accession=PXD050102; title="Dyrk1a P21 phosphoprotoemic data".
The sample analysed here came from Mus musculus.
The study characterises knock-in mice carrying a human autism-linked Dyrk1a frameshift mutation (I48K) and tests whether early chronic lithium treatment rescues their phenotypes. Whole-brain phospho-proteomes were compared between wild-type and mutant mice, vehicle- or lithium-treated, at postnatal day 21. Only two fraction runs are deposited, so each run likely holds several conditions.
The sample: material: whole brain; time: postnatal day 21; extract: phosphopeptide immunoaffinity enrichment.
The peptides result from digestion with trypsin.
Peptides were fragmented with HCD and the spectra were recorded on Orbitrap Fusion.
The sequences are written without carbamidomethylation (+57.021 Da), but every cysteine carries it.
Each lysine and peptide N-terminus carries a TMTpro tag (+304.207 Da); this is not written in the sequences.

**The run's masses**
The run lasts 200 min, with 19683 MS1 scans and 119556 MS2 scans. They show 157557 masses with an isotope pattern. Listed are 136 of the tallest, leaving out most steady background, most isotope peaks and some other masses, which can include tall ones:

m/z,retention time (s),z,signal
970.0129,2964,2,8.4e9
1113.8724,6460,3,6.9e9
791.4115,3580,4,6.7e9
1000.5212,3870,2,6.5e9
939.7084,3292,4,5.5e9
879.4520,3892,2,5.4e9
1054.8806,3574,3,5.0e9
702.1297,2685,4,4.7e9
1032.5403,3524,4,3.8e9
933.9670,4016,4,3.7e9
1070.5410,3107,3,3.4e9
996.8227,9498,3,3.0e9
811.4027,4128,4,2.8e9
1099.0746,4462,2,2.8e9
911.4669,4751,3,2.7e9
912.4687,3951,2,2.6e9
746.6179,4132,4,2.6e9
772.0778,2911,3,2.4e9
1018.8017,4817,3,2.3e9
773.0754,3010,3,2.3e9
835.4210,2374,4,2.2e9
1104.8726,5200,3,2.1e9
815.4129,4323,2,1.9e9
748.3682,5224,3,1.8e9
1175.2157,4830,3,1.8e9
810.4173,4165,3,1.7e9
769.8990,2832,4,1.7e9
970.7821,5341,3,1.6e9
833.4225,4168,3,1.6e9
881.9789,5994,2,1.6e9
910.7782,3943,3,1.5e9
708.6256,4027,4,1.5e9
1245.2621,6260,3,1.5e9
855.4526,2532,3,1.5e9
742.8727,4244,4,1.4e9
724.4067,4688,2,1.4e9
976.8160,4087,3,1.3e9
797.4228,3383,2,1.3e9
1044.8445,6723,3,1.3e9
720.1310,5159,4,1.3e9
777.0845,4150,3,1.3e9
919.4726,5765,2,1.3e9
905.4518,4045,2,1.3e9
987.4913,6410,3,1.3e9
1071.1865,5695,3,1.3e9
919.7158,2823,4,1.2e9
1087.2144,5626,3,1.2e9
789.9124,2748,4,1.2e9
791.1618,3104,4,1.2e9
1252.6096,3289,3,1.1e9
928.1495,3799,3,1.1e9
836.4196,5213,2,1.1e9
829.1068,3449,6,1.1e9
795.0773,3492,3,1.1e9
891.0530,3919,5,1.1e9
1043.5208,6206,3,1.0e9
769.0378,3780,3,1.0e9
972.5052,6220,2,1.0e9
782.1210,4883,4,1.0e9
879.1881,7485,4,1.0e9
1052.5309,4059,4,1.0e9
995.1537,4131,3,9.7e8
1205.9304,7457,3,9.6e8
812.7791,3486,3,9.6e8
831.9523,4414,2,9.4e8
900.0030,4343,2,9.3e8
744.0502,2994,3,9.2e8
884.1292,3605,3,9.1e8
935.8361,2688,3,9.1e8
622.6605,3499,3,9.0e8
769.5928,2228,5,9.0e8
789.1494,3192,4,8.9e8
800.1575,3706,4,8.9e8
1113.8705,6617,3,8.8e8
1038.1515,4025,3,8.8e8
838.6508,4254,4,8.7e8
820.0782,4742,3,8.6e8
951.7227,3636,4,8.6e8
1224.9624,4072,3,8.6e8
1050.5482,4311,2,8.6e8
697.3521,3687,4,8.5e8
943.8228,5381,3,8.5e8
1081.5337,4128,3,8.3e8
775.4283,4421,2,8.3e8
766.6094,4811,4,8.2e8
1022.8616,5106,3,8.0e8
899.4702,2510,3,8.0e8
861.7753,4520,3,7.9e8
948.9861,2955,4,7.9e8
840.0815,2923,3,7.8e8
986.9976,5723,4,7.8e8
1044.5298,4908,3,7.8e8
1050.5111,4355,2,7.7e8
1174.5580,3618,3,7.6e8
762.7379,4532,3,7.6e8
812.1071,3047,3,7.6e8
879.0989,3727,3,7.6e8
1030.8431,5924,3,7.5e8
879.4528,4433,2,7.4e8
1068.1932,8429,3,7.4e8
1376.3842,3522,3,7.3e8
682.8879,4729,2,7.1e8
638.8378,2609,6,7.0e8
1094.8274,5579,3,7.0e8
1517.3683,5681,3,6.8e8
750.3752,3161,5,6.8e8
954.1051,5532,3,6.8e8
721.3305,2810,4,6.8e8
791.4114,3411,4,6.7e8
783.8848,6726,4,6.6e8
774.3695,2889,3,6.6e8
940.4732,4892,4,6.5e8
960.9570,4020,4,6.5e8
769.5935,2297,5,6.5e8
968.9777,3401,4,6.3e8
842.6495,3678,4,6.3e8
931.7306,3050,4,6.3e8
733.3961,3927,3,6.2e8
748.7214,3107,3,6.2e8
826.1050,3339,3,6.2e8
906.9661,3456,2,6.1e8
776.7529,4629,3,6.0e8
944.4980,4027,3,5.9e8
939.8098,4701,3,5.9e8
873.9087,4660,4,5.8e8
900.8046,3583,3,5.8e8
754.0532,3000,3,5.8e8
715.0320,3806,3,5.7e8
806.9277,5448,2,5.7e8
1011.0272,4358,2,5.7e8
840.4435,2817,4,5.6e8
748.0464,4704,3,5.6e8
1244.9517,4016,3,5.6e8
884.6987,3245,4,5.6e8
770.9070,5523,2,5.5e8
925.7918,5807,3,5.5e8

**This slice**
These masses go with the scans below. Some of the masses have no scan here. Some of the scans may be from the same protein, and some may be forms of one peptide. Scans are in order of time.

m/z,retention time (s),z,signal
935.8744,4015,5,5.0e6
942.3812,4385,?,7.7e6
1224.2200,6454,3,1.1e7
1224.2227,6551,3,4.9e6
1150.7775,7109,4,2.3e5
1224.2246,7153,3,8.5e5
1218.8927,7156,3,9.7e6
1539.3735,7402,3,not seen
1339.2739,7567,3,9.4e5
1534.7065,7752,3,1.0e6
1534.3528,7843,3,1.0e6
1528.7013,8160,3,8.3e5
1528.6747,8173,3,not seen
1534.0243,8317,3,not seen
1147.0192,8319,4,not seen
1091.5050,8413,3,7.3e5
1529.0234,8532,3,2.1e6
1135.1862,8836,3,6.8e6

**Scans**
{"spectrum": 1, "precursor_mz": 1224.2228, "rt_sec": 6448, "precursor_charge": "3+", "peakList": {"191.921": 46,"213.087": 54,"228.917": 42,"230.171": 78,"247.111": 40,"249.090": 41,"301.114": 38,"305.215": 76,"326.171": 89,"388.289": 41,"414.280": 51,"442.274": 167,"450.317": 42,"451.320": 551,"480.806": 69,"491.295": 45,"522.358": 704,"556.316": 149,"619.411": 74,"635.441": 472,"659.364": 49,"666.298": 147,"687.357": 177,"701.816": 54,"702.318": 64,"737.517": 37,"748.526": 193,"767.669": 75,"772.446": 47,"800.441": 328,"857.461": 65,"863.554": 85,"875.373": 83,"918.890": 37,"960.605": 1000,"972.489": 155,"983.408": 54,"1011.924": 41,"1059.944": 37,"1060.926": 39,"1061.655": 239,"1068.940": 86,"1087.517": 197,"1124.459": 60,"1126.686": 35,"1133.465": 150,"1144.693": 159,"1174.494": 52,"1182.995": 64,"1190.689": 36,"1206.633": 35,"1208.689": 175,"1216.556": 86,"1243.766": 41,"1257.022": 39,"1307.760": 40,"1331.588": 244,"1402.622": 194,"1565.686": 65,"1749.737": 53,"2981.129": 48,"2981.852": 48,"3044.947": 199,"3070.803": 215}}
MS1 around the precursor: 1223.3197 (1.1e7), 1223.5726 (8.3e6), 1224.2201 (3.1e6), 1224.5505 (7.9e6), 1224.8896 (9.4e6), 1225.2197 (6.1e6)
Candidate sequences:
- HNMIGDDEDAYS(+79.97)DSEGNEVM(+15.99)TPDILAK: 95%
Fragment annotation: 213.087 = int(PD), 247.111 = int(VM(+15.99)), 249.090 = int(M(+15.99)T), 301.114 = int(EGN), 305.215 = tag ion, 326.171 = int(PDI), 414.280 = a1+, 442.274 = b1+, 451.320 = y1+, 480.806 = y6++, 522.358 = y2+, 556.316 = b2+, 635.441 = y3+, 659.364 = a3+, 666.298 = b9++, 687.357 = b3+, 701.816 = b10++, 702.318 = b10++ iso1, 748.526 = y4+, 772.446 = a4+, 800.441 = b4+, 857.461 = b5+, 863.554 = y5+, 875.373 = b13-H3PO4++, 918.890 = b14-H3PO4++, 960.605 = y6+, 972.489 = b6+, 983.408 = b15-H3PO4++, 1011.924 = b16-H3PO4++, 1061.655 = y7+, 1068.940 = b17-H3PO4++, 1087.517 = b7+, 1133.465 = b18-H3PO4++, 1144.693 = y8-CH4SO+, 1182.995 = b19-H3PO4++, 1190.689 = y8-H2O+, 1208.689 = y8+, 1216.556 = b8+, 1243.766 = y9-CH4SO+, 1307.760 = y9+, 1331.588 = b9+, 1402.622 = b10+, 1565.686 = b11+, 1749.737 = b13-H3PO4+

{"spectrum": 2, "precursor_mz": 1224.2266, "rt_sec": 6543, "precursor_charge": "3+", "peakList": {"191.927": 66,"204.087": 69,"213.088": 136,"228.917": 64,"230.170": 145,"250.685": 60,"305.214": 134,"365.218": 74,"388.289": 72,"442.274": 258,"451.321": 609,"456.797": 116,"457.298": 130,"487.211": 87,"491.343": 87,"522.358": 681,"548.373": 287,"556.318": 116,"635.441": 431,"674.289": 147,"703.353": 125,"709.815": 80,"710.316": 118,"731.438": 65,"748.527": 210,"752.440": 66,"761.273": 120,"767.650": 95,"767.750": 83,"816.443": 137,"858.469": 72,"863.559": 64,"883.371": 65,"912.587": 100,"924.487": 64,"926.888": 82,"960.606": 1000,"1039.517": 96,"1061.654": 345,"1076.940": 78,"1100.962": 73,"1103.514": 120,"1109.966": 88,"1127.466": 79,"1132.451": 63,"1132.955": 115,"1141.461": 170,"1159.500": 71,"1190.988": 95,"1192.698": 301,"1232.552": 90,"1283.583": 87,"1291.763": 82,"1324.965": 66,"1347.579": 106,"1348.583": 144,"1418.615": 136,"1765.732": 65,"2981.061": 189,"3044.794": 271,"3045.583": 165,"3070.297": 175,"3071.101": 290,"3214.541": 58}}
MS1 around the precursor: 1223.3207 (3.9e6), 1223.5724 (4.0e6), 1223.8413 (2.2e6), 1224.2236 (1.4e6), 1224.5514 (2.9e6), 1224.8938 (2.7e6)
Same precursor as scan 1, but 2 min later. A modification may sit on another residue here, which would move the fragments between the two sites. Shared peaks include that scan's b2+, y1+, y2+, y3+, y4+, y5+, y6+ and y7+.
Candidate sequences:
- HNM(+15.99)IGDDEDAYS(+79.97)DSEGNEVMTPDILAK: 95%
- HNM(+15.99)IGDDEDAYSDS(+79.97)EGNEVMTPDILAK: 5%
Localization is not certain.
Fragment annotation (best match): 213.088 = int(PD), 305.214 = tag ion, 442.274 = b1+, 451.321 = y1+, 522.358 = y2+, 556.318 = b2+, 635.441 = y3+, 674.289 = b9++, 703.353 = b3+, 709.815 = b10++, 710.316 = b10++ iso1, 748.527 = y4+, 752.440 = b4-CH4SO+, 816.443 = b4+, 863.559 = y5+, 883.371 = b13-H3PO4++, 924.487 = b6-CH4SO+, 926.888 = b14-H3PO4++, 960.606 = y6+, 1039.517 = b7-CH4SO+, 1061.654 = y7+, 1076.940 = b17-H3PO4++, 1103.514 = b7+, 1141.461 = b18-H3PO4++, 1190.988 = b19-H3PO4++, 1192.698 = y8+, 1232.552 = b8+, 1283.583 = b9-CH4SO+, 1291.763 = y9+, 1347.579 = b9+, 1348.583 = b9+ iso1, 1418.615 = b10+, 1765.732 = b13-H3PO4+

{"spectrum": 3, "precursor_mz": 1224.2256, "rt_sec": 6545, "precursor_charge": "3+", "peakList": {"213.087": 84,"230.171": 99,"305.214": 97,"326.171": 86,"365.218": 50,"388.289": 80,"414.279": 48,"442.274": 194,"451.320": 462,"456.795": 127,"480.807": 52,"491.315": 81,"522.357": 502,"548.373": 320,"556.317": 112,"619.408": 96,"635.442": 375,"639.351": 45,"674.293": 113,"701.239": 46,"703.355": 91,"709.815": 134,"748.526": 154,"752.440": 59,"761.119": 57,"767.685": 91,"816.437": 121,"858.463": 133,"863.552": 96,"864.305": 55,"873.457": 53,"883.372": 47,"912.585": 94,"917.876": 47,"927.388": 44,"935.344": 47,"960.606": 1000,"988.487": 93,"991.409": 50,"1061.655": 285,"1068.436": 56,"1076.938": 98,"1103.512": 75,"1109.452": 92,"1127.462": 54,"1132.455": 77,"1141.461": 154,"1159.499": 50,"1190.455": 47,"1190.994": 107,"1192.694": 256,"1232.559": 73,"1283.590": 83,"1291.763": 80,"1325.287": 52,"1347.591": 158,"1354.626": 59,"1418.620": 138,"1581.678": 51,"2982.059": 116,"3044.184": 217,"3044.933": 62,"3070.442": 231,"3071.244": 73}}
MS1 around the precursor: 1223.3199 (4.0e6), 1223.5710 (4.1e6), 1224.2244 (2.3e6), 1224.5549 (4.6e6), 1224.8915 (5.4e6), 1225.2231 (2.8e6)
Same precursor as scan 2 and at about the same time. Recurring here: that scan's y2+, y3+, y4+, y5+, y6+, y7+, y8+ and y9+.
Candidate sequences:
- HNM(+15.99)IGDDEDAYS(+79.97)DSEGNEVMTPDILAK: 90%
- HNM(+15.99)IGDDEDAYSDS(+79.97)EGNEVMTPDILAK: 10%
Localization is not certain.
Fragment annotation (best match): 213.087 = int(PD), 305.214 = tag ion, 326.171 = int(PDI), 414.279 = a1+, 442.274 = b1+, 451.320 = y1+, 480.807 = y6++, 522.357 = y2+, 556.317 = b2+, 635.442 = y3+, 639.351 = b3-CH4SO+, 674.293 = b9++, 703.355 = b3+, 709.815 = b10++, 748.526 = y4+, 752.440 = b4-CH4SO+, 816.437 = b4+, 863.552 = y5+, 873.457 = b5+, 883.372 = b13-H3PO4++, 960.606 = y6+, 988.487 = b6+, 991.409 = b15-H3PO4++, 1061.655 = y7+, 1076.938 = b17-H3PO4++, 1103.512 = b7+, 1141.461 = b18-H3PO4++, 1190.455 = b18++, 1190.994 = b19-H3PO4++, 1192.694 = y8+, 1232.559 = b8+, 1283.590 = b9-CH4SO+, 1291.763 = y9+, 1347.591 = b9+, 1354.626 = b10-CH4SO+, 1418.620 = b10+, 1581.678 = b11+

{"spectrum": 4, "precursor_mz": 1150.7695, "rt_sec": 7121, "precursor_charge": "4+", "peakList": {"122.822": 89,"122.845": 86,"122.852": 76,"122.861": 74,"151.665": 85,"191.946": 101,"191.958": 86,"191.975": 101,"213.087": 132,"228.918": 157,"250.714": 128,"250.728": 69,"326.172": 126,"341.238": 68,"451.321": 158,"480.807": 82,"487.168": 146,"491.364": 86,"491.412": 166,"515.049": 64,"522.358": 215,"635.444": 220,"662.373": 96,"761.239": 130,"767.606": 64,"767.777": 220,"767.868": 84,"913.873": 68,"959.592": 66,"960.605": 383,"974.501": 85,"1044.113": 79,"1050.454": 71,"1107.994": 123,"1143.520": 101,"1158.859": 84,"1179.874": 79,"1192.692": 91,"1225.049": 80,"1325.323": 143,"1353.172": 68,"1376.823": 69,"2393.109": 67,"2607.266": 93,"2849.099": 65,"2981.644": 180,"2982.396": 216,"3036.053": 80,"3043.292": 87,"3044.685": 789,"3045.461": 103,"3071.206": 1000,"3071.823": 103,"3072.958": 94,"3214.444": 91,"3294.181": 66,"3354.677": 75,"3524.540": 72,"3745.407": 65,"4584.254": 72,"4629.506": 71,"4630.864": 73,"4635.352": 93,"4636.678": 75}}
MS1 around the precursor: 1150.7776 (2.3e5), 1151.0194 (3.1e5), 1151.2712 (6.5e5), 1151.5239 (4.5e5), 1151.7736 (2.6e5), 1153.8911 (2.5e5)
Candidate sequences:
- IDEPNTPY(+79.97)HNM(+15.99)IGDDEDAYSDSEGNEVMTPDILAK: 30%
- IDEPNTPYHNM(+15.99)IGDDEDAY(+79.97)SDSEGNEVMTPDILAK: 10%
- IDEPNTPYHNM(+15.99)IGDDEDAYS(+79.97)DSEGNEVMTPDILAK: 5%
- IDEPNTPYHNM(+15.99)IGDDEDAYSDS(+79.97)EGNEVMTPDILAK: 5%
Localization is not certain.
Fragment annotation (best match): 451.321 = y1+, 480.807 = y6++, 522.358 = y2+, 635.444 = y3+, 662.373 = b3+, 960.605 = y6+, 974.501 = b6+, 1192.692 = y8+

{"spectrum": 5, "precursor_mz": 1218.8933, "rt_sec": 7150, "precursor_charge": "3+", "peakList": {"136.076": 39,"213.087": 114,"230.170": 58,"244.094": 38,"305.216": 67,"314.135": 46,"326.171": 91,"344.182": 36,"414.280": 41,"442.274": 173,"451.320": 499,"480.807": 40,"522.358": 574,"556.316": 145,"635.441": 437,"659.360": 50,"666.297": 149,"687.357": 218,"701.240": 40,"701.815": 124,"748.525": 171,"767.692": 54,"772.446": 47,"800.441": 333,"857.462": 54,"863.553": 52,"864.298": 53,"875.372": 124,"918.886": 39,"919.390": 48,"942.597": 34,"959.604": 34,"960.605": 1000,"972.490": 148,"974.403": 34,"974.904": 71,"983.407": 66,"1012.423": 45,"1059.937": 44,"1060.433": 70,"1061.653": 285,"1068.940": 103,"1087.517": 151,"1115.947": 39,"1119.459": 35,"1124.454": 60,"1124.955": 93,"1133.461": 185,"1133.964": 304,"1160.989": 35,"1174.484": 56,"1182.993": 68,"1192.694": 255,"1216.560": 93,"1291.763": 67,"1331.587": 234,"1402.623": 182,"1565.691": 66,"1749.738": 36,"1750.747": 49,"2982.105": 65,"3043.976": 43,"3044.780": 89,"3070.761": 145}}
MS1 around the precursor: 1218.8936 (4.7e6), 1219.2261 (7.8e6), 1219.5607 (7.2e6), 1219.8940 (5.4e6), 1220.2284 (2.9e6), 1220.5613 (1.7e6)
Compared with scan 1, this peptide measures about 15.99 Da lighter. The peaks in common include that scan's y1+, y2+, y3+, y4+, y5+, y6+, y6++ and y7+. Moved by the same mass: that scan's y8+ to 1192.694, y9+ to 1291.763.
Candidate sequences:
- HNMIGDDEDAYS(+79.97)DSEGNEVMTPDILAK: 95%
Fragment annotation: 136.076 = Y immonium, 213.087 = int(PD), 244.094 = int(NE), 305.216 = tag ion, 314.135 = int(TPD), 326.171 = int(PDI), 344.182 = b3++, 414.280 = a1+, 442.274 = b1+, 451.320 = y1+, 480.807 = y6++, 522.358 = y2+, 556.316 = b2+, 635.441 = y3+, 659.360 = a3+, 666.297 = b9++, 687.357 = b3+, 701.815 = b10++, 748.525 = y4+, 772.446 = a4+, 800.441 = b4+, 857.462 = b5+, 863.553 = y5+, 875.372 = b13-H3PO4++, 918.886 = b14-H3PO4++, 919.390 = b14-H3PO4++ iso1, 942.597 = y6-H2O+, 960.605 = y6+, 972.490 = b6+, 983.407 = b15-H3PO4++, 1061.653 = y7+, 1068.940 = b17-H3PO4++, 1087.517 = b7+, 1133.461 = b18-H3PO4++, 1133.964 = b18-H3PO4++ iso1, 1182.993 = b19-H3PO4++, 1192.694 = y8+, 1216.560 = b8+, 1291.763 = y9+, 1331.587 = b9+, 1402.623 = b10+, 1565.691 = b11+, 1749.738 = b13-H3PO4+, 1750.747 = b13-H3PO4+ iso1

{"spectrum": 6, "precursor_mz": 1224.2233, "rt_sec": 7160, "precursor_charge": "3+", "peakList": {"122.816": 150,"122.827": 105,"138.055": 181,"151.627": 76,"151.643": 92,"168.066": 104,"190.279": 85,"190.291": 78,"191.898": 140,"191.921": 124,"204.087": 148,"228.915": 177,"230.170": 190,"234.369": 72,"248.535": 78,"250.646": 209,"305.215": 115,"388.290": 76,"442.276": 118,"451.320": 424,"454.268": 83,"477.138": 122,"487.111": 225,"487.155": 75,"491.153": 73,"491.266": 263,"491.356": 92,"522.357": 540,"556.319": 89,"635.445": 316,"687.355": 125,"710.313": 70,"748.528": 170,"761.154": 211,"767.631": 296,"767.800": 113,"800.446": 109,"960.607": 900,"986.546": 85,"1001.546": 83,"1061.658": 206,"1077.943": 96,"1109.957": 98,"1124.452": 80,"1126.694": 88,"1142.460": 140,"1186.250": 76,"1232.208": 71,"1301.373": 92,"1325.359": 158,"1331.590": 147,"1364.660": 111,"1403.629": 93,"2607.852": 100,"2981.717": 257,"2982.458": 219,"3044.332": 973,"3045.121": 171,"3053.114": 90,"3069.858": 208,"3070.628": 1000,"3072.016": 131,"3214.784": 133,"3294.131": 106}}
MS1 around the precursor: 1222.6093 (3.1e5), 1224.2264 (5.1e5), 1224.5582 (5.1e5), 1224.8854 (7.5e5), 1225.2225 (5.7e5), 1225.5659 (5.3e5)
Candidate sequences:
- HNMIGDDEDAYSDSEGNEVM(+15.99)T(+79.97)PDILAK: 45%
- HNMIGDDEDAYS(+79.97)DSEGNEVM(+15.99)TPDILAK: 20%
- HNMIGDDEDAYSDS(+79.97)EGNEVM(+15.99)TPDILAK: 15%
- HNMIGDDEDAY(+79.97)SDSEGNEVM(+15.99)TPDILAK: 10%
Localization is not certain.
Fragment annotation (best match): 305.215 = tag ion, 442.276 = b1+, 451.320 = y1+, 522.357 = y2+, 556.319 = b2+, 635.445 = y3+, 687.355 = b3+, 748.528 = y4+, 800.446 = b4+, 960.607 = y6+, 1077.943 = b17++, 1142.460 = b18++, 1331.590 = b9+

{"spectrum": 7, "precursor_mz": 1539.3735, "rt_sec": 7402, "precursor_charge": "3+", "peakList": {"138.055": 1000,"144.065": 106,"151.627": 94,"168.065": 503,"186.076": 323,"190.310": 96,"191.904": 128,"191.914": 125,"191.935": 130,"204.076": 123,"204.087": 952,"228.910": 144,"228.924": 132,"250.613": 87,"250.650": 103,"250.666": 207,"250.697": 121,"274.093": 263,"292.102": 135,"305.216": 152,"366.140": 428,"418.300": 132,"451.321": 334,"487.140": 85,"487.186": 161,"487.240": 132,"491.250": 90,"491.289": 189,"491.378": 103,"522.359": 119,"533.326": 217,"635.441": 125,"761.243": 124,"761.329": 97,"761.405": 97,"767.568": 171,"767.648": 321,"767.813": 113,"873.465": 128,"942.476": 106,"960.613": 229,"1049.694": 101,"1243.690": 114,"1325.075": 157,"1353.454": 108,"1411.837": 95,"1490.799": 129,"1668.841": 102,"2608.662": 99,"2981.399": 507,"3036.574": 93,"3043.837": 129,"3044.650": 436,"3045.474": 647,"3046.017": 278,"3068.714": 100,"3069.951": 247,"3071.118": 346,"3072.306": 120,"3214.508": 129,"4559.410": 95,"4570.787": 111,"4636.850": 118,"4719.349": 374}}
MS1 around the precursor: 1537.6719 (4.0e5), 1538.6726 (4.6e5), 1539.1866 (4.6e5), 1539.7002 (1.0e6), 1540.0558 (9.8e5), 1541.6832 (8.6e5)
Candidate sequences:
- IDEPNT(+79.97)PYHNM(+15.99)IGDDEDAYSDSEGNEVM(+15.99)TPDILAK: 30%
- IDEPNTPY(+79.97)HNM(+15.99)IGDDEDAYSDSEGNEVM(+15.99)TPDILAK: 15%
- IDEPNTPYHNM(+15.99)IGDDEDAYSDSEGNEVM(+15.99)T(+79.97)PDILAK: 5%
Localization is not certain.
Fragment annotation (best match): 305.216 = tag ion, 418.300 = b1+, 451.321 = y1+, 522.359 = y2+, 533.326 = b2+, 635.441 = y3+, 873.465 = b5+, 960.613 = y6+

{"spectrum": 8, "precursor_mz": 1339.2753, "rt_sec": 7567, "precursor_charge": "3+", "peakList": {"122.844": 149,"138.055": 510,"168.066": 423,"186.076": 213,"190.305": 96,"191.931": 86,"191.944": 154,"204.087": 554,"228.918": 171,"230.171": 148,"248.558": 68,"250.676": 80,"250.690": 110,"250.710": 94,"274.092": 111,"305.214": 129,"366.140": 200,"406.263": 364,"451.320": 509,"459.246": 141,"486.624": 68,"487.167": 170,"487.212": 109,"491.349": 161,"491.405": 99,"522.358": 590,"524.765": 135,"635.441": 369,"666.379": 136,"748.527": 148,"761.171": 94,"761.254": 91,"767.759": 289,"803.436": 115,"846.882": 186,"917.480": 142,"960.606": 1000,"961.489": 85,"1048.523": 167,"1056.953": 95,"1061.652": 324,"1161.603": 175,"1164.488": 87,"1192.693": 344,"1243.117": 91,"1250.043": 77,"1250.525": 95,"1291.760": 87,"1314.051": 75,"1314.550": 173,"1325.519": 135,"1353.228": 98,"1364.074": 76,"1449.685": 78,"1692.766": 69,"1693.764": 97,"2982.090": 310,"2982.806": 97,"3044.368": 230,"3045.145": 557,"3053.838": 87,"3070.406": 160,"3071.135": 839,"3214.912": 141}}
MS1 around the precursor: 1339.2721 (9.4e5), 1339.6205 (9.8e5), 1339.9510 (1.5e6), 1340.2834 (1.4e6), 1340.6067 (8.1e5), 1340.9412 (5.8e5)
Candidate sequences:
- TPYHNMIGDDEDAYS(+79.97)DSEGNEVMTPDILAK: 50%
- TPYHNMIGDDEDAYSDS(+79.97)EGNEVMTPDILAK: 45%
Localization is not certain.
Fragment annotation (best match): 305.214 = tag ion, 406.263 = b1+, 451.320 = y1+, 459.246 = b5++, 522.358 = y2+, 524.765 = b6++, 635.441 = y3+, 666.379 = b3+, 748.527 = y4+, 803.436 = b4+, 846.882 = b12++, 917.480 = b5+, 960.606 = y6+, 1048.523 = b6+, 1061.652 = y7+, 1161.603 = b7+, 1192.693 = y8+, 1291.760 = y9+, 1314.051 = b21-H3PO4++, 1314.550 = b21-H3PO4++ iso1, 1692.766 = b12+, 1693.764 = b12+ iso1

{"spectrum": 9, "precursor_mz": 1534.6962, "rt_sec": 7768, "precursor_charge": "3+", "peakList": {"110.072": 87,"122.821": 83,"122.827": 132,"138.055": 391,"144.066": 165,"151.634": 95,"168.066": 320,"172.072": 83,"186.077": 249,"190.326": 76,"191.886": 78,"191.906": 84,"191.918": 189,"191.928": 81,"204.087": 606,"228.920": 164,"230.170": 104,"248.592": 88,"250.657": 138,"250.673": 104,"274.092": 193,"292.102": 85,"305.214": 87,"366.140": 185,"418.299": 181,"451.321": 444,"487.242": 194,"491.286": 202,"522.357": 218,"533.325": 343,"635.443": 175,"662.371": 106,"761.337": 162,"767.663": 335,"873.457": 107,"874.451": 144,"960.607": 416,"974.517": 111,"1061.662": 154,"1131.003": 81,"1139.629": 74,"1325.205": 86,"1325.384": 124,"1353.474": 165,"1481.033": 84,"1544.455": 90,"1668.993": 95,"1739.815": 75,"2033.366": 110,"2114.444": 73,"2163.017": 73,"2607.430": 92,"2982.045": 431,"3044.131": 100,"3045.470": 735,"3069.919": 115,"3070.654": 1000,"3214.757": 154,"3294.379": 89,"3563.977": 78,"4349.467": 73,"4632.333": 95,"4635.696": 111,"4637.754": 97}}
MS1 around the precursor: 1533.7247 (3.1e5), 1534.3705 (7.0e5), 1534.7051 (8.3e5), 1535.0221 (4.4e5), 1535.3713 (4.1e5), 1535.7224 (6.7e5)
Candidate sequences:
- IDEPNTPYHNMIGDDEDAYS(+79.97)DSEGNEVM(+15.99)TPDILAK selected as M+2: 30%
- IDEPNTPYHNMIGDDEDAYSDS(+79.97)EGNEVM(+15.99)TPDILAK selected as M+2: 30%
- IDEPNTPYHNMIGDDEDAY(+79.97)SDSEGNEVM(+15.99)TPDILAK selected as M+2: 15%
- IDEPNTPY(+79.97)HNMIGDDEDAYSDSEGNEVM(+15.99)TPDILAK selected as M+2: 10%
Localization is not certain.
Fragment annotation (best match): 110.072 = H immonium, 305.214 = tag ion, 418.299 = b1+, 451.321 = y1+, 522.357 = y2+, 533.325 = b2+, 635.443 = y3+, 662.371 = b3+, 873.457 = b5+, 960.607 = y6+, 974.517 = b6+, 1061.662 = y7+, 1131.003 = b17++, 3294.379 = b27-H3PO4+

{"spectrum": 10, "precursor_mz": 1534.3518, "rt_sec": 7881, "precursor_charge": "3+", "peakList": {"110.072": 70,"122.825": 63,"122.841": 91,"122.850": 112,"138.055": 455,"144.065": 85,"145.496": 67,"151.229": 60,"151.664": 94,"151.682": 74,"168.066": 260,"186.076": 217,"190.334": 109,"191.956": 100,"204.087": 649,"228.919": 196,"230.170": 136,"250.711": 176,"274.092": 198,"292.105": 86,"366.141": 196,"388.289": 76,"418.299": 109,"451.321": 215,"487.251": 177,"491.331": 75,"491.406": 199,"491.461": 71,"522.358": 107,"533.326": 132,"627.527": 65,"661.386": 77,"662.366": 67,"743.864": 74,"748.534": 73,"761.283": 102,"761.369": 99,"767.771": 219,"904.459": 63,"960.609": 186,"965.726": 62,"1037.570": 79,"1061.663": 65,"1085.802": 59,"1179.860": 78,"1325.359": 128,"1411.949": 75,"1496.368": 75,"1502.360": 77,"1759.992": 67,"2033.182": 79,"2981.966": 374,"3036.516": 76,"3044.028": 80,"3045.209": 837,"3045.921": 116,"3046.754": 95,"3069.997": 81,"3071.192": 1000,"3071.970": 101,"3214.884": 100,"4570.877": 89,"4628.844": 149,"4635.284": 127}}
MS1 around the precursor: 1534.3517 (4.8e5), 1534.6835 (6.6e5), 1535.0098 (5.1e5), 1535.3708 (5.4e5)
Candidate sequences:
- IDEPNT(+79.97)PYHNMIGDDEDAYSDSEGNEVM(+15.99)TPDILAK selected as M+1: 15%
- IDEPNT(+79.97)PYHNM(+15.99)IGDDEDAYSDSEGNEVMTPDILAK selected as M+1: 15%
- IDEPNT(+79.97)PYHN(+0.98)M(+15.99)IGDDEDAYSDSEGNEVMTPDILAK: 10%
- IDEPNT(+79.97)PYHNM(+15.99)IGDDEDAYSDSEGN(+0.98)EVMTPDILAK: 5%
Fragment annotation (best match): 110.072 = H immonium, 418.299 = b1+, 451.321 = y1+, 522.358 = y2+, 533.326 = b2+, 662.366 = b3+, 748.534 = y4+, 960.609 = y6+, 1061.663 = y7+

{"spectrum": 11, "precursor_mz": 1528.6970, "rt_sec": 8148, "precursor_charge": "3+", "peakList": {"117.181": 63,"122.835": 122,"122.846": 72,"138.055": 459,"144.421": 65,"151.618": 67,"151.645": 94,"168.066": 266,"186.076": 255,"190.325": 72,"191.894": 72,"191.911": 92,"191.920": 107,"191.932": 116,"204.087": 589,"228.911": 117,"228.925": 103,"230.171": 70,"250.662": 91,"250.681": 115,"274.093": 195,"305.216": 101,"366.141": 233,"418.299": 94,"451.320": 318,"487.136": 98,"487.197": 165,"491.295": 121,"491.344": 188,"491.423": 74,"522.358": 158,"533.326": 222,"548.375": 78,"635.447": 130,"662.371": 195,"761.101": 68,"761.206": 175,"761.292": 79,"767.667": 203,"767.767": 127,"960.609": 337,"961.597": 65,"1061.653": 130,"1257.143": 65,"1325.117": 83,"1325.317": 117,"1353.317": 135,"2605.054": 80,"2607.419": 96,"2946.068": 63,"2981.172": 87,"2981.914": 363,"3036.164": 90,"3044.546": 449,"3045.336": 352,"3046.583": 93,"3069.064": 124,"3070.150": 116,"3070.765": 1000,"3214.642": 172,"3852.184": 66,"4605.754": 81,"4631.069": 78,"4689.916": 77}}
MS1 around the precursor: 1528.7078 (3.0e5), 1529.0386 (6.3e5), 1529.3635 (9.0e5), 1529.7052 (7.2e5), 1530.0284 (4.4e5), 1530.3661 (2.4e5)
Candidate sequences:
- IDEPNT(+79.97)PYHNMIGDDEDAYSDSEGNEVMTPDILAK: 35%
- IDEPNTPY(+79.97)HNMIGDDEDAYSDSEGNEVMTPDILAK: 15%
Localization is not certain.
Fragment annotation (best match): 305.216 = tag ion, 418.299 = b1+, 451.320 = y1+, 522.358 = y2+, 533.326 = b2+, 635.447 = y3+, 662.371 = b3+, 960.609 = y6+, 1061.653 = y7+

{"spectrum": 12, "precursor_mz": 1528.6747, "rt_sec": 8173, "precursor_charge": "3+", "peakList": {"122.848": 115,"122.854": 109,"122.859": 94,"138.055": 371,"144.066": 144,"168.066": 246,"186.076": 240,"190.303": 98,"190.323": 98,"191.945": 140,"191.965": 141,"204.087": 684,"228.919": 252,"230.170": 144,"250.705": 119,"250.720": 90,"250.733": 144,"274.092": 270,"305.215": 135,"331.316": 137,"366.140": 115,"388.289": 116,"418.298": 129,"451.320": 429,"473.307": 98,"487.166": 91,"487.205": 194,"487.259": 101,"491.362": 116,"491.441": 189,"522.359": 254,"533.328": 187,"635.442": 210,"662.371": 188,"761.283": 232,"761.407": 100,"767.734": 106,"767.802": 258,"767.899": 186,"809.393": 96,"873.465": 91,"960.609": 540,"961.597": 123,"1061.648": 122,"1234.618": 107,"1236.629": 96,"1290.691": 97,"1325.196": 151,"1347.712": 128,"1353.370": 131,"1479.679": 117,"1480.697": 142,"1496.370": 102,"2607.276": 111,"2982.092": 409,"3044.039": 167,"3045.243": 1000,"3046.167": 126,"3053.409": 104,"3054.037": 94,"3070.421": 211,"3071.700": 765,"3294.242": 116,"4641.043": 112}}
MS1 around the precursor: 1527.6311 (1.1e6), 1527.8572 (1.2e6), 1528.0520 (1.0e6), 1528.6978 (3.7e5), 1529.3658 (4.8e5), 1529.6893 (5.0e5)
Candidate sequences:
- IDEPNT(+79.97)PYHNMIGDDEDAYSDSEGNEVMTPDILAK: 20%
- IDEPNTPYHNMIGDDEDAYS(+79.97)DSEGNEVMTPDILAK: 20%
- IDEPNTPYHNMIGDDEDAYSDS(+79.97)EGNEVMTPDILAK: 20%
- IDEPNTPYHNMIGDDEDAY(+79.97)SDSEGNEVMTPDILAK: 15%
Localization is not certain.
Fragment annotation (best match): 305.215 = tag ion, 418.298 = b1+, 451.320 = y1+, 522.359 = y2+, 533.328 = b2+, 635.442 = y3+, 662.371 = b3+, 873.465 = b5+, 960.609 = y6+, 1061.648 = y7+

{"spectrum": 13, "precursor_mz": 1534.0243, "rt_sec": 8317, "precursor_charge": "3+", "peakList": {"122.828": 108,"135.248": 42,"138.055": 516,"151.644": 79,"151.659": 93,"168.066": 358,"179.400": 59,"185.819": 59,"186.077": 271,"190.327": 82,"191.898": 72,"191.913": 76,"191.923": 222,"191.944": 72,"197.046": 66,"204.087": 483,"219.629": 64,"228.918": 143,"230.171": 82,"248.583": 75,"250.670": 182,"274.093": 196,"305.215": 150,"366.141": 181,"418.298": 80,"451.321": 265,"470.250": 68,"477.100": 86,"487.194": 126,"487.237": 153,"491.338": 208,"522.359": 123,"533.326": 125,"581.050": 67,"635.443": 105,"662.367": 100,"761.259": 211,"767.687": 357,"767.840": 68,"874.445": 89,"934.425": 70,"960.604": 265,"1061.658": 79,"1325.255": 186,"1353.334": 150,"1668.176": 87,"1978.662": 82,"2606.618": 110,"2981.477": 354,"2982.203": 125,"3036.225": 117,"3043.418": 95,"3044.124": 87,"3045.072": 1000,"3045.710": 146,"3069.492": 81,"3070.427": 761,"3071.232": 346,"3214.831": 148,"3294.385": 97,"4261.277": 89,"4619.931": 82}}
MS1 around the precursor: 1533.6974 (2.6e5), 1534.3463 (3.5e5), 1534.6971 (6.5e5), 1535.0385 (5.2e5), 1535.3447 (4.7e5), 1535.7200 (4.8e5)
Candidate sequences:
- IDEPNT(+79.97)PYHNMIGDDEDAYSDSEGNEVM(+15.99)TPDILAK: 40%
- IDEPNT(+79.97)PYHNM(+15.99)IGDDEDAYSDSEGNEVMTPDILAK: 30%
- IDEPNTPY(+79.97)HNM(+15.99)IGDDEDAYSDSEGNEVMTPDILAK: 10%
Localization is not certain.
Fragment annotation (best match): 305.215 = tag ion, 418.298 = b1+, 451.321 = y1+, 522.359 = y2+, 533.326 = b2+, 635.443 = y3+, 662.367 = b3+, 960.604 = y6+, 1061.658 = y7+, 3294.385 = b27-H3PO4+

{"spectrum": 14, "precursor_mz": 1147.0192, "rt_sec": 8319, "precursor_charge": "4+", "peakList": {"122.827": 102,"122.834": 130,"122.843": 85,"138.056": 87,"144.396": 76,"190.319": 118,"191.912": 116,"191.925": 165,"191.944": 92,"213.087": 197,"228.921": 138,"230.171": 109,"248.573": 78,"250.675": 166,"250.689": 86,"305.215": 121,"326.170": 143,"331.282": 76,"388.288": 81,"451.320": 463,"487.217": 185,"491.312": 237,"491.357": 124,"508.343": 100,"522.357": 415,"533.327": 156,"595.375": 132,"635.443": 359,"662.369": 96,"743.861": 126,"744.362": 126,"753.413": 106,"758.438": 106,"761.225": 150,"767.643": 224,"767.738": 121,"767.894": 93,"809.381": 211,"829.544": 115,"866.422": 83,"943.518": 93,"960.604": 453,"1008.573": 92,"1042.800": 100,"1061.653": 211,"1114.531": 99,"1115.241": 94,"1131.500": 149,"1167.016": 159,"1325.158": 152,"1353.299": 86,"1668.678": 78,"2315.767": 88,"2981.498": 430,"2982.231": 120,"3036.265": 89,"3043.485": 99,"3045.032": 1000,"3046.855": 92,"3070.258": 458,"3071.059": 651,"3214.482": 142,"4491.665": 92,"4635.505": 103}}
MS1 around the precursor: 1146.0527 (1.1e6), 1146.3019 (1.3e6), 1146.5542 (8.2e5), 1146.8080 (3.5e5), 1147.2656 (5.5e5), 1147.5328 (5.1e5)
Candidate sequences:
- IDEPNT(+79.97)PYHNMIGDDEDAYSDSEGNEVMTPDILAK selected as M+1: 40%
- IDEPNTPY(+79.97)HNMIGDDEDAYSDSEGNEVMTPDILAK selected as M+1: 5%
Localization is not certain.
Fragment annotation (best match): 305.215 = tag ion, 451.320 = y1+, 522.357 = y2+, 533.327 = b2+, 635.443 = y3+, 662.369 = b3+, 960.604 = y6+, 1061.653 = y7+

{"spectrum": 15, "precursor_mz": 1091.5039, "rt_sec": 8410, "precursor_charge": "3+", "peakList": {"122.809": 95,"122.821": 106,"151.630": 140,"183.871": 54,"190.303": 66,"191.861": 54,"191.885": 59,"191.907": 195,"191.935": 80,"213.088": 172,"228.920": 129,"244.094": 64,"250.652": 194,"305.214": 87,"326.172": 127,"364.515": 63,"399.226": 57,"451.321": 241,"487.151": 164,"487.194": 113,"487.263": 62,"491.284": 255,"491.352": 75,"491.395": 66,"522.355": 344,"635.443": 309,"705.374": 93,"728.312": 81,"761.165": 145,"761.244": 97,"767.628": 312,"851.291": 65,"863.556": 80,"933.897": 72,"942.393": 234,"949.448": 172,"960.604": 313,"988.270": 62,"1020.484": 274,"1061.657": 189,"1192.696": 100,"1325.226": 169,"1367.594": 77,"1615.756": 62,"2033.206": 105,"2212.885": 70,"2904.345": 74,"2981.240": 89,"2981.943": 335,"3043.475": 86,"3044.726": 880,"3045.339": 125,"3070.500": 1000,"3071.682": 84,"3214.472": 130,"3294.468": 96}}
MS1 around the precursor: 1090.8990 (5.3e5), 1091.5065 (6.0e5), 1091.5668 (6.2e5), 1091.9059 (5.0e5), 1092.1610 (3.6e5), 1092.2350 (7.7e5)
Relative to scan 5, the neutral mass is about 382.17 Da lighter. Shared peaks include scan 5's y1+, y2+, y3+, y5+, y6+, y7+ and y8+.
Candidate sequences:
- IGDDEDAYS(+79.97)DSEGNEVMTPDILAK: 70%
- IGDDEDAYSDS(+79.97)EGNEVMTPDILAK: 20%
Localization is not certain.
Fragment annotation (best match): 305.214 = tag ion, 326.172 = int(PDI), 451.321 = y1+, 522.355 = y2+, 635.443 = y3+, 705.374 = b4+, 863.556 = y5+, 949.448 = b6+, 960.604 = y6+, 1020.484 = b7+, 1061.657 = y7+, 1192.696 = y8+, 1367.594 = b10-H3PO4+

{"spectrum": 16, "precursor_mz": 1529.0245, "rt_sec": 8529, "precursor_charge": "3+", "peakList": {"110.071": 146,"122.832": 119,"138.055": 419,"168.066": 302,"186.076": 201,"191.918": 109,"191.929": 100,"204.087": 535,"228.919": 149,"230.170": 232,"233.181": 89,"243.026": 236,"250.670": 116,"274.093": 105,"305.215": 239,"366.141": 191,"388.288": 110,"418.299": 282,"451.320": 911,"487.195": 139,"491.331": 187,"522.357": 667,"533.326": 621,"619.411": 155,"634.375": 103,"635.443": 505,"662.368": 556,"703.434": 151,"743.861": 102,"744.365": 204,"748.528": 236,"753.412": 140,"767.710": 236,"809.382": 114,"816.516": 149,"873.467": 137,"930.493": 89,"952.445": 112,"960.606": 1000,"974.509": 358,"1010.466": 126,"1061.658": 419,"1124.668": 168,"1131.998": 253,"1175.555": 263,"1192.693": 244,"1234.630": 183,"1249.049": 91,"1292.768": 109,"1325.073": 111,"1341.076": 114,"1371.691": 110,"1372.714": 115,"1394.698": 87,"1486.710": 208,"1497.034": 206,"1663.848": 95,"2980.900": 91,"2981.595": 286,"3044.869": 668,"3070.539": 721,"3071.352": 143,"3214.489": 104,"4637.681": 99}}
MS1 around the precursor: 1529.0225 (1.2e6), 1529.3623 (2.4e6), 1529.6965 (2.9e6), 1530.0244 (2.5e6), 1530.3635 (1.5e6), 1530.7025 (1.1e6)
Against scan 5, the neutral mass is about 930.39 Da heavier. The peaks in common include that scan's y1+, y2+, y3+, y4+, y6+, y7+ and y8+. Moved by the same mass, divided by the ion's charge: that scan's b2+ to 1486.710 (b10+ here), b3++ to 809.382 (b11++ here).
Candidate sequences:
- IDEPNTPYHN(+0.98)MIGDDEDAY(+79.97)SDSEGNEVMTPDILAK: 90%
Fragment annotation: 110.071 = H immonium, 305.215 = tag ion, 418.299 = b1+, 451.320 = y1+, 522.357 = y2+, 533.326 = b2+, 634.375 = a3+, 635.443 = y3+, 662.368 = b3+, 743.861 = b10++, 748.528 = y4+, 809.382 = b11++, 873.467 = b5+, 960.606 = y6+, 974.509 = b6+, 1061.658 = y7+, 1192.693 = y8+, 1234.630 = b8+, 1371.691 = b9+, 1486.710 = b10+

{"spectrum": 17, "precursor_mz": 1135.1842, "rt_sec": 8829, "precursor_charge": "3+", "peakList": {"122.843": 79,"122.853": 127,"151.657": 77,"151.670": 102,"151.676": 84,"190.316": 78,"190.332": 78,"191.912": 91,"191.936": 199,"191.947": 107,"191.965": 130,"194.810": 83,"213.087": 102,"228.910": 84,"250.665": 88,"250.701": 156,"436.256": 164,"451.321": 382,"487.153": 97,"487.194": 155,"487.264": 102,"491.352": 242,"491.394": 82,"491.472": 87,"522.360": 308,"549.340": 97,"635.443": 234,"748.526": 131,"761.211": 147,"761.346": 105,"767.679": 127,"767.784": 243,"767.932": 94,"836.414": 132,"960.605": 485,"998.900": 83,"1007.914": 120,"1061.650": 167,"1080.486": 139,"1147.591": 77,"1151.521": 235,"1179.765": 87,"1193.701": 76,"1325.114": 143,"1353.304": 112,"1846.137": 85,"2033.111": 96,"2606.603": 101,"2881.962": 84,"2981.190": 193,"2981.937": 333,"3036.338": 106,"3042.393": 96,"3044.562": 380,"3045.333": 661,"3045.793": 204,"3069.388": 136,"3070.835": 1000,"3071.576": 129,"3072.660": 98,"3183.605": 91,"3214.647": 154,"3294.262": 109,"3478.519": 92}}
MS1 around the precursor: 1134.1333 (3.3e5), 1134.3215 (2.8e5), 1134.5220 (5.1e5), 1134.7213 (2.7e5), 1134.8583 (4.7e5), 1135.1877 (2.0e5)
Candidate sequences:
- MIGDDEDAYS(+79.97)DSEGNEVMTPDILAK: 50%
- MIGDDEDAYSDS(+79.97)EGNEVMTPDILAK: 45%
- MIGDDEDAY(+79.97)SDSEGNEVMTPDILAK: 5%
Localization is not certain.
Fragment annotation (best match): 436.256 = b1+, 451.321 = y1+, 522.360 = y2+, 549.340 = b2+, 635.443 = y3+, 748.526 = y4+, 767.932 = y11++, 836.414 = b5+, 960.605 = y6+, 1061.650 = y7+, 1080.486 = b7+, 1151.521 = b8+

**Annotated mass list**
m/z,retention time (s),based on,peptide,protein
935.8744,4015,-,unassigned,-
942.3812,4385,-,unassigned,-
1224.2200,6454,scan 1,HNMIGDDEDAYS(+79.97)DSEGNEVM(+15.99)TPDILAK,Ppp1r2
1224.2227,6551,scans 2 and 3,HNM(+15.99)IGDDEDAYS(+79.97)DSEGNEVMTPDILAK (site uncertain),Ppp1r2
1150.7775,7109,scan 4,IDEPNTPY(+79.97)HNM(+15.99)IGDDEDAYSDSEGNEVMTPDILAK (only a guess),"Ppp1r2, if the peptide is right"
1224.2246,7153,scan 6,HNMIGDDEDAYSDSEGNEVM(+15.99)T(+79.97)PDILAK (site uncertain),Ppp1r2
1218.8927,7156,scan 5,HNMIGDDEDAYS(+79.97)DSEGNEVMTPDILAK,Ppp1r2
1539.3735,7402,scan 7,IDEPNT(+79.97)PYHNM(+15.99)IGDDEDAYSDSEGNEVM(+15.99)TPDILAK (only a guess),"Ppp1r2, if the peptide is right"
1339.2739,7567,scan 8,TPYHNMIGDDEDAYS(+79.97)DSEGNEVMTPDILAK (site uncertain),Ppp1r2
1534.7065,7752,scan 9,IDEPNTPYHNMIGDDEDAYS(+79.97)DSEGNEVM(+15.99)TPDILAK selected as M+2 (only a guess),"Ppp1r2, if the peptide is right"
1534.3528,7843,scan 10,IDEPNT(+79.97)PYHNMIGDDEDAYSDSEGNEVM(+15.99)TPDILAK selected as M+1 (only a guess),"Ppp1r2, if the peptide is right"
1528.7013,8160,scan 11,IDEPNT(+79.97)PYHNMIGDDEDAYSDSEGNEVMTPDILAK (only a guess),"Ppp1r2, if the peptide is right"
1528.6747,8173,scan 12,IDEPNT(+79.97)PYHNMIGDDEDAYSDSEGNEVMTPDILAK (only a guess),"Ppp1r2, if the peptide is right"
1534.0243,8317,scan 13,IDEPNT(+79.97)PYHNMIGDDEDAYSDSEGNEVM(+15.99)TPDILAK (site uncertain),Ppp1r2
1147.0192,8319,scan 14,IDEPNT(+79.97)PYHNMIGDDEDAYSDSEGNEVMTPDILAK selected as M+1 (only a guess),"Ppp1r2, if the peptide is right"
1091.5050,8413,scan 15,IGDDEDAYS(+79.97)DSEGNEVMTPDILAK (site uncertain),Ppp1r2
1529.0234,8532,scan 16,IDEPNTPYHN(+0.98)MIGDDEDAY(+79.97)SDSEGNEVMTPDILAK,Ppp1r2
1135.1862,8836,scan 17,MIGDDEDAYS(+79.97)DSEGNEVMTPDILAK (site uncertain),Ppp1r2

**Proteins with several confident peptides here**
- Scans 1, 2, 3, 5, 6, 8, 13, 15, 16 and 17: 5 peptides of Protein phosphatase inhibitor 2 (Ppp1r2, Q9DCL8). These scans cover residues 69-103 of its 206 residues. Scans 4, 7, 9, 10, 11, 12 and 14 may belong here too.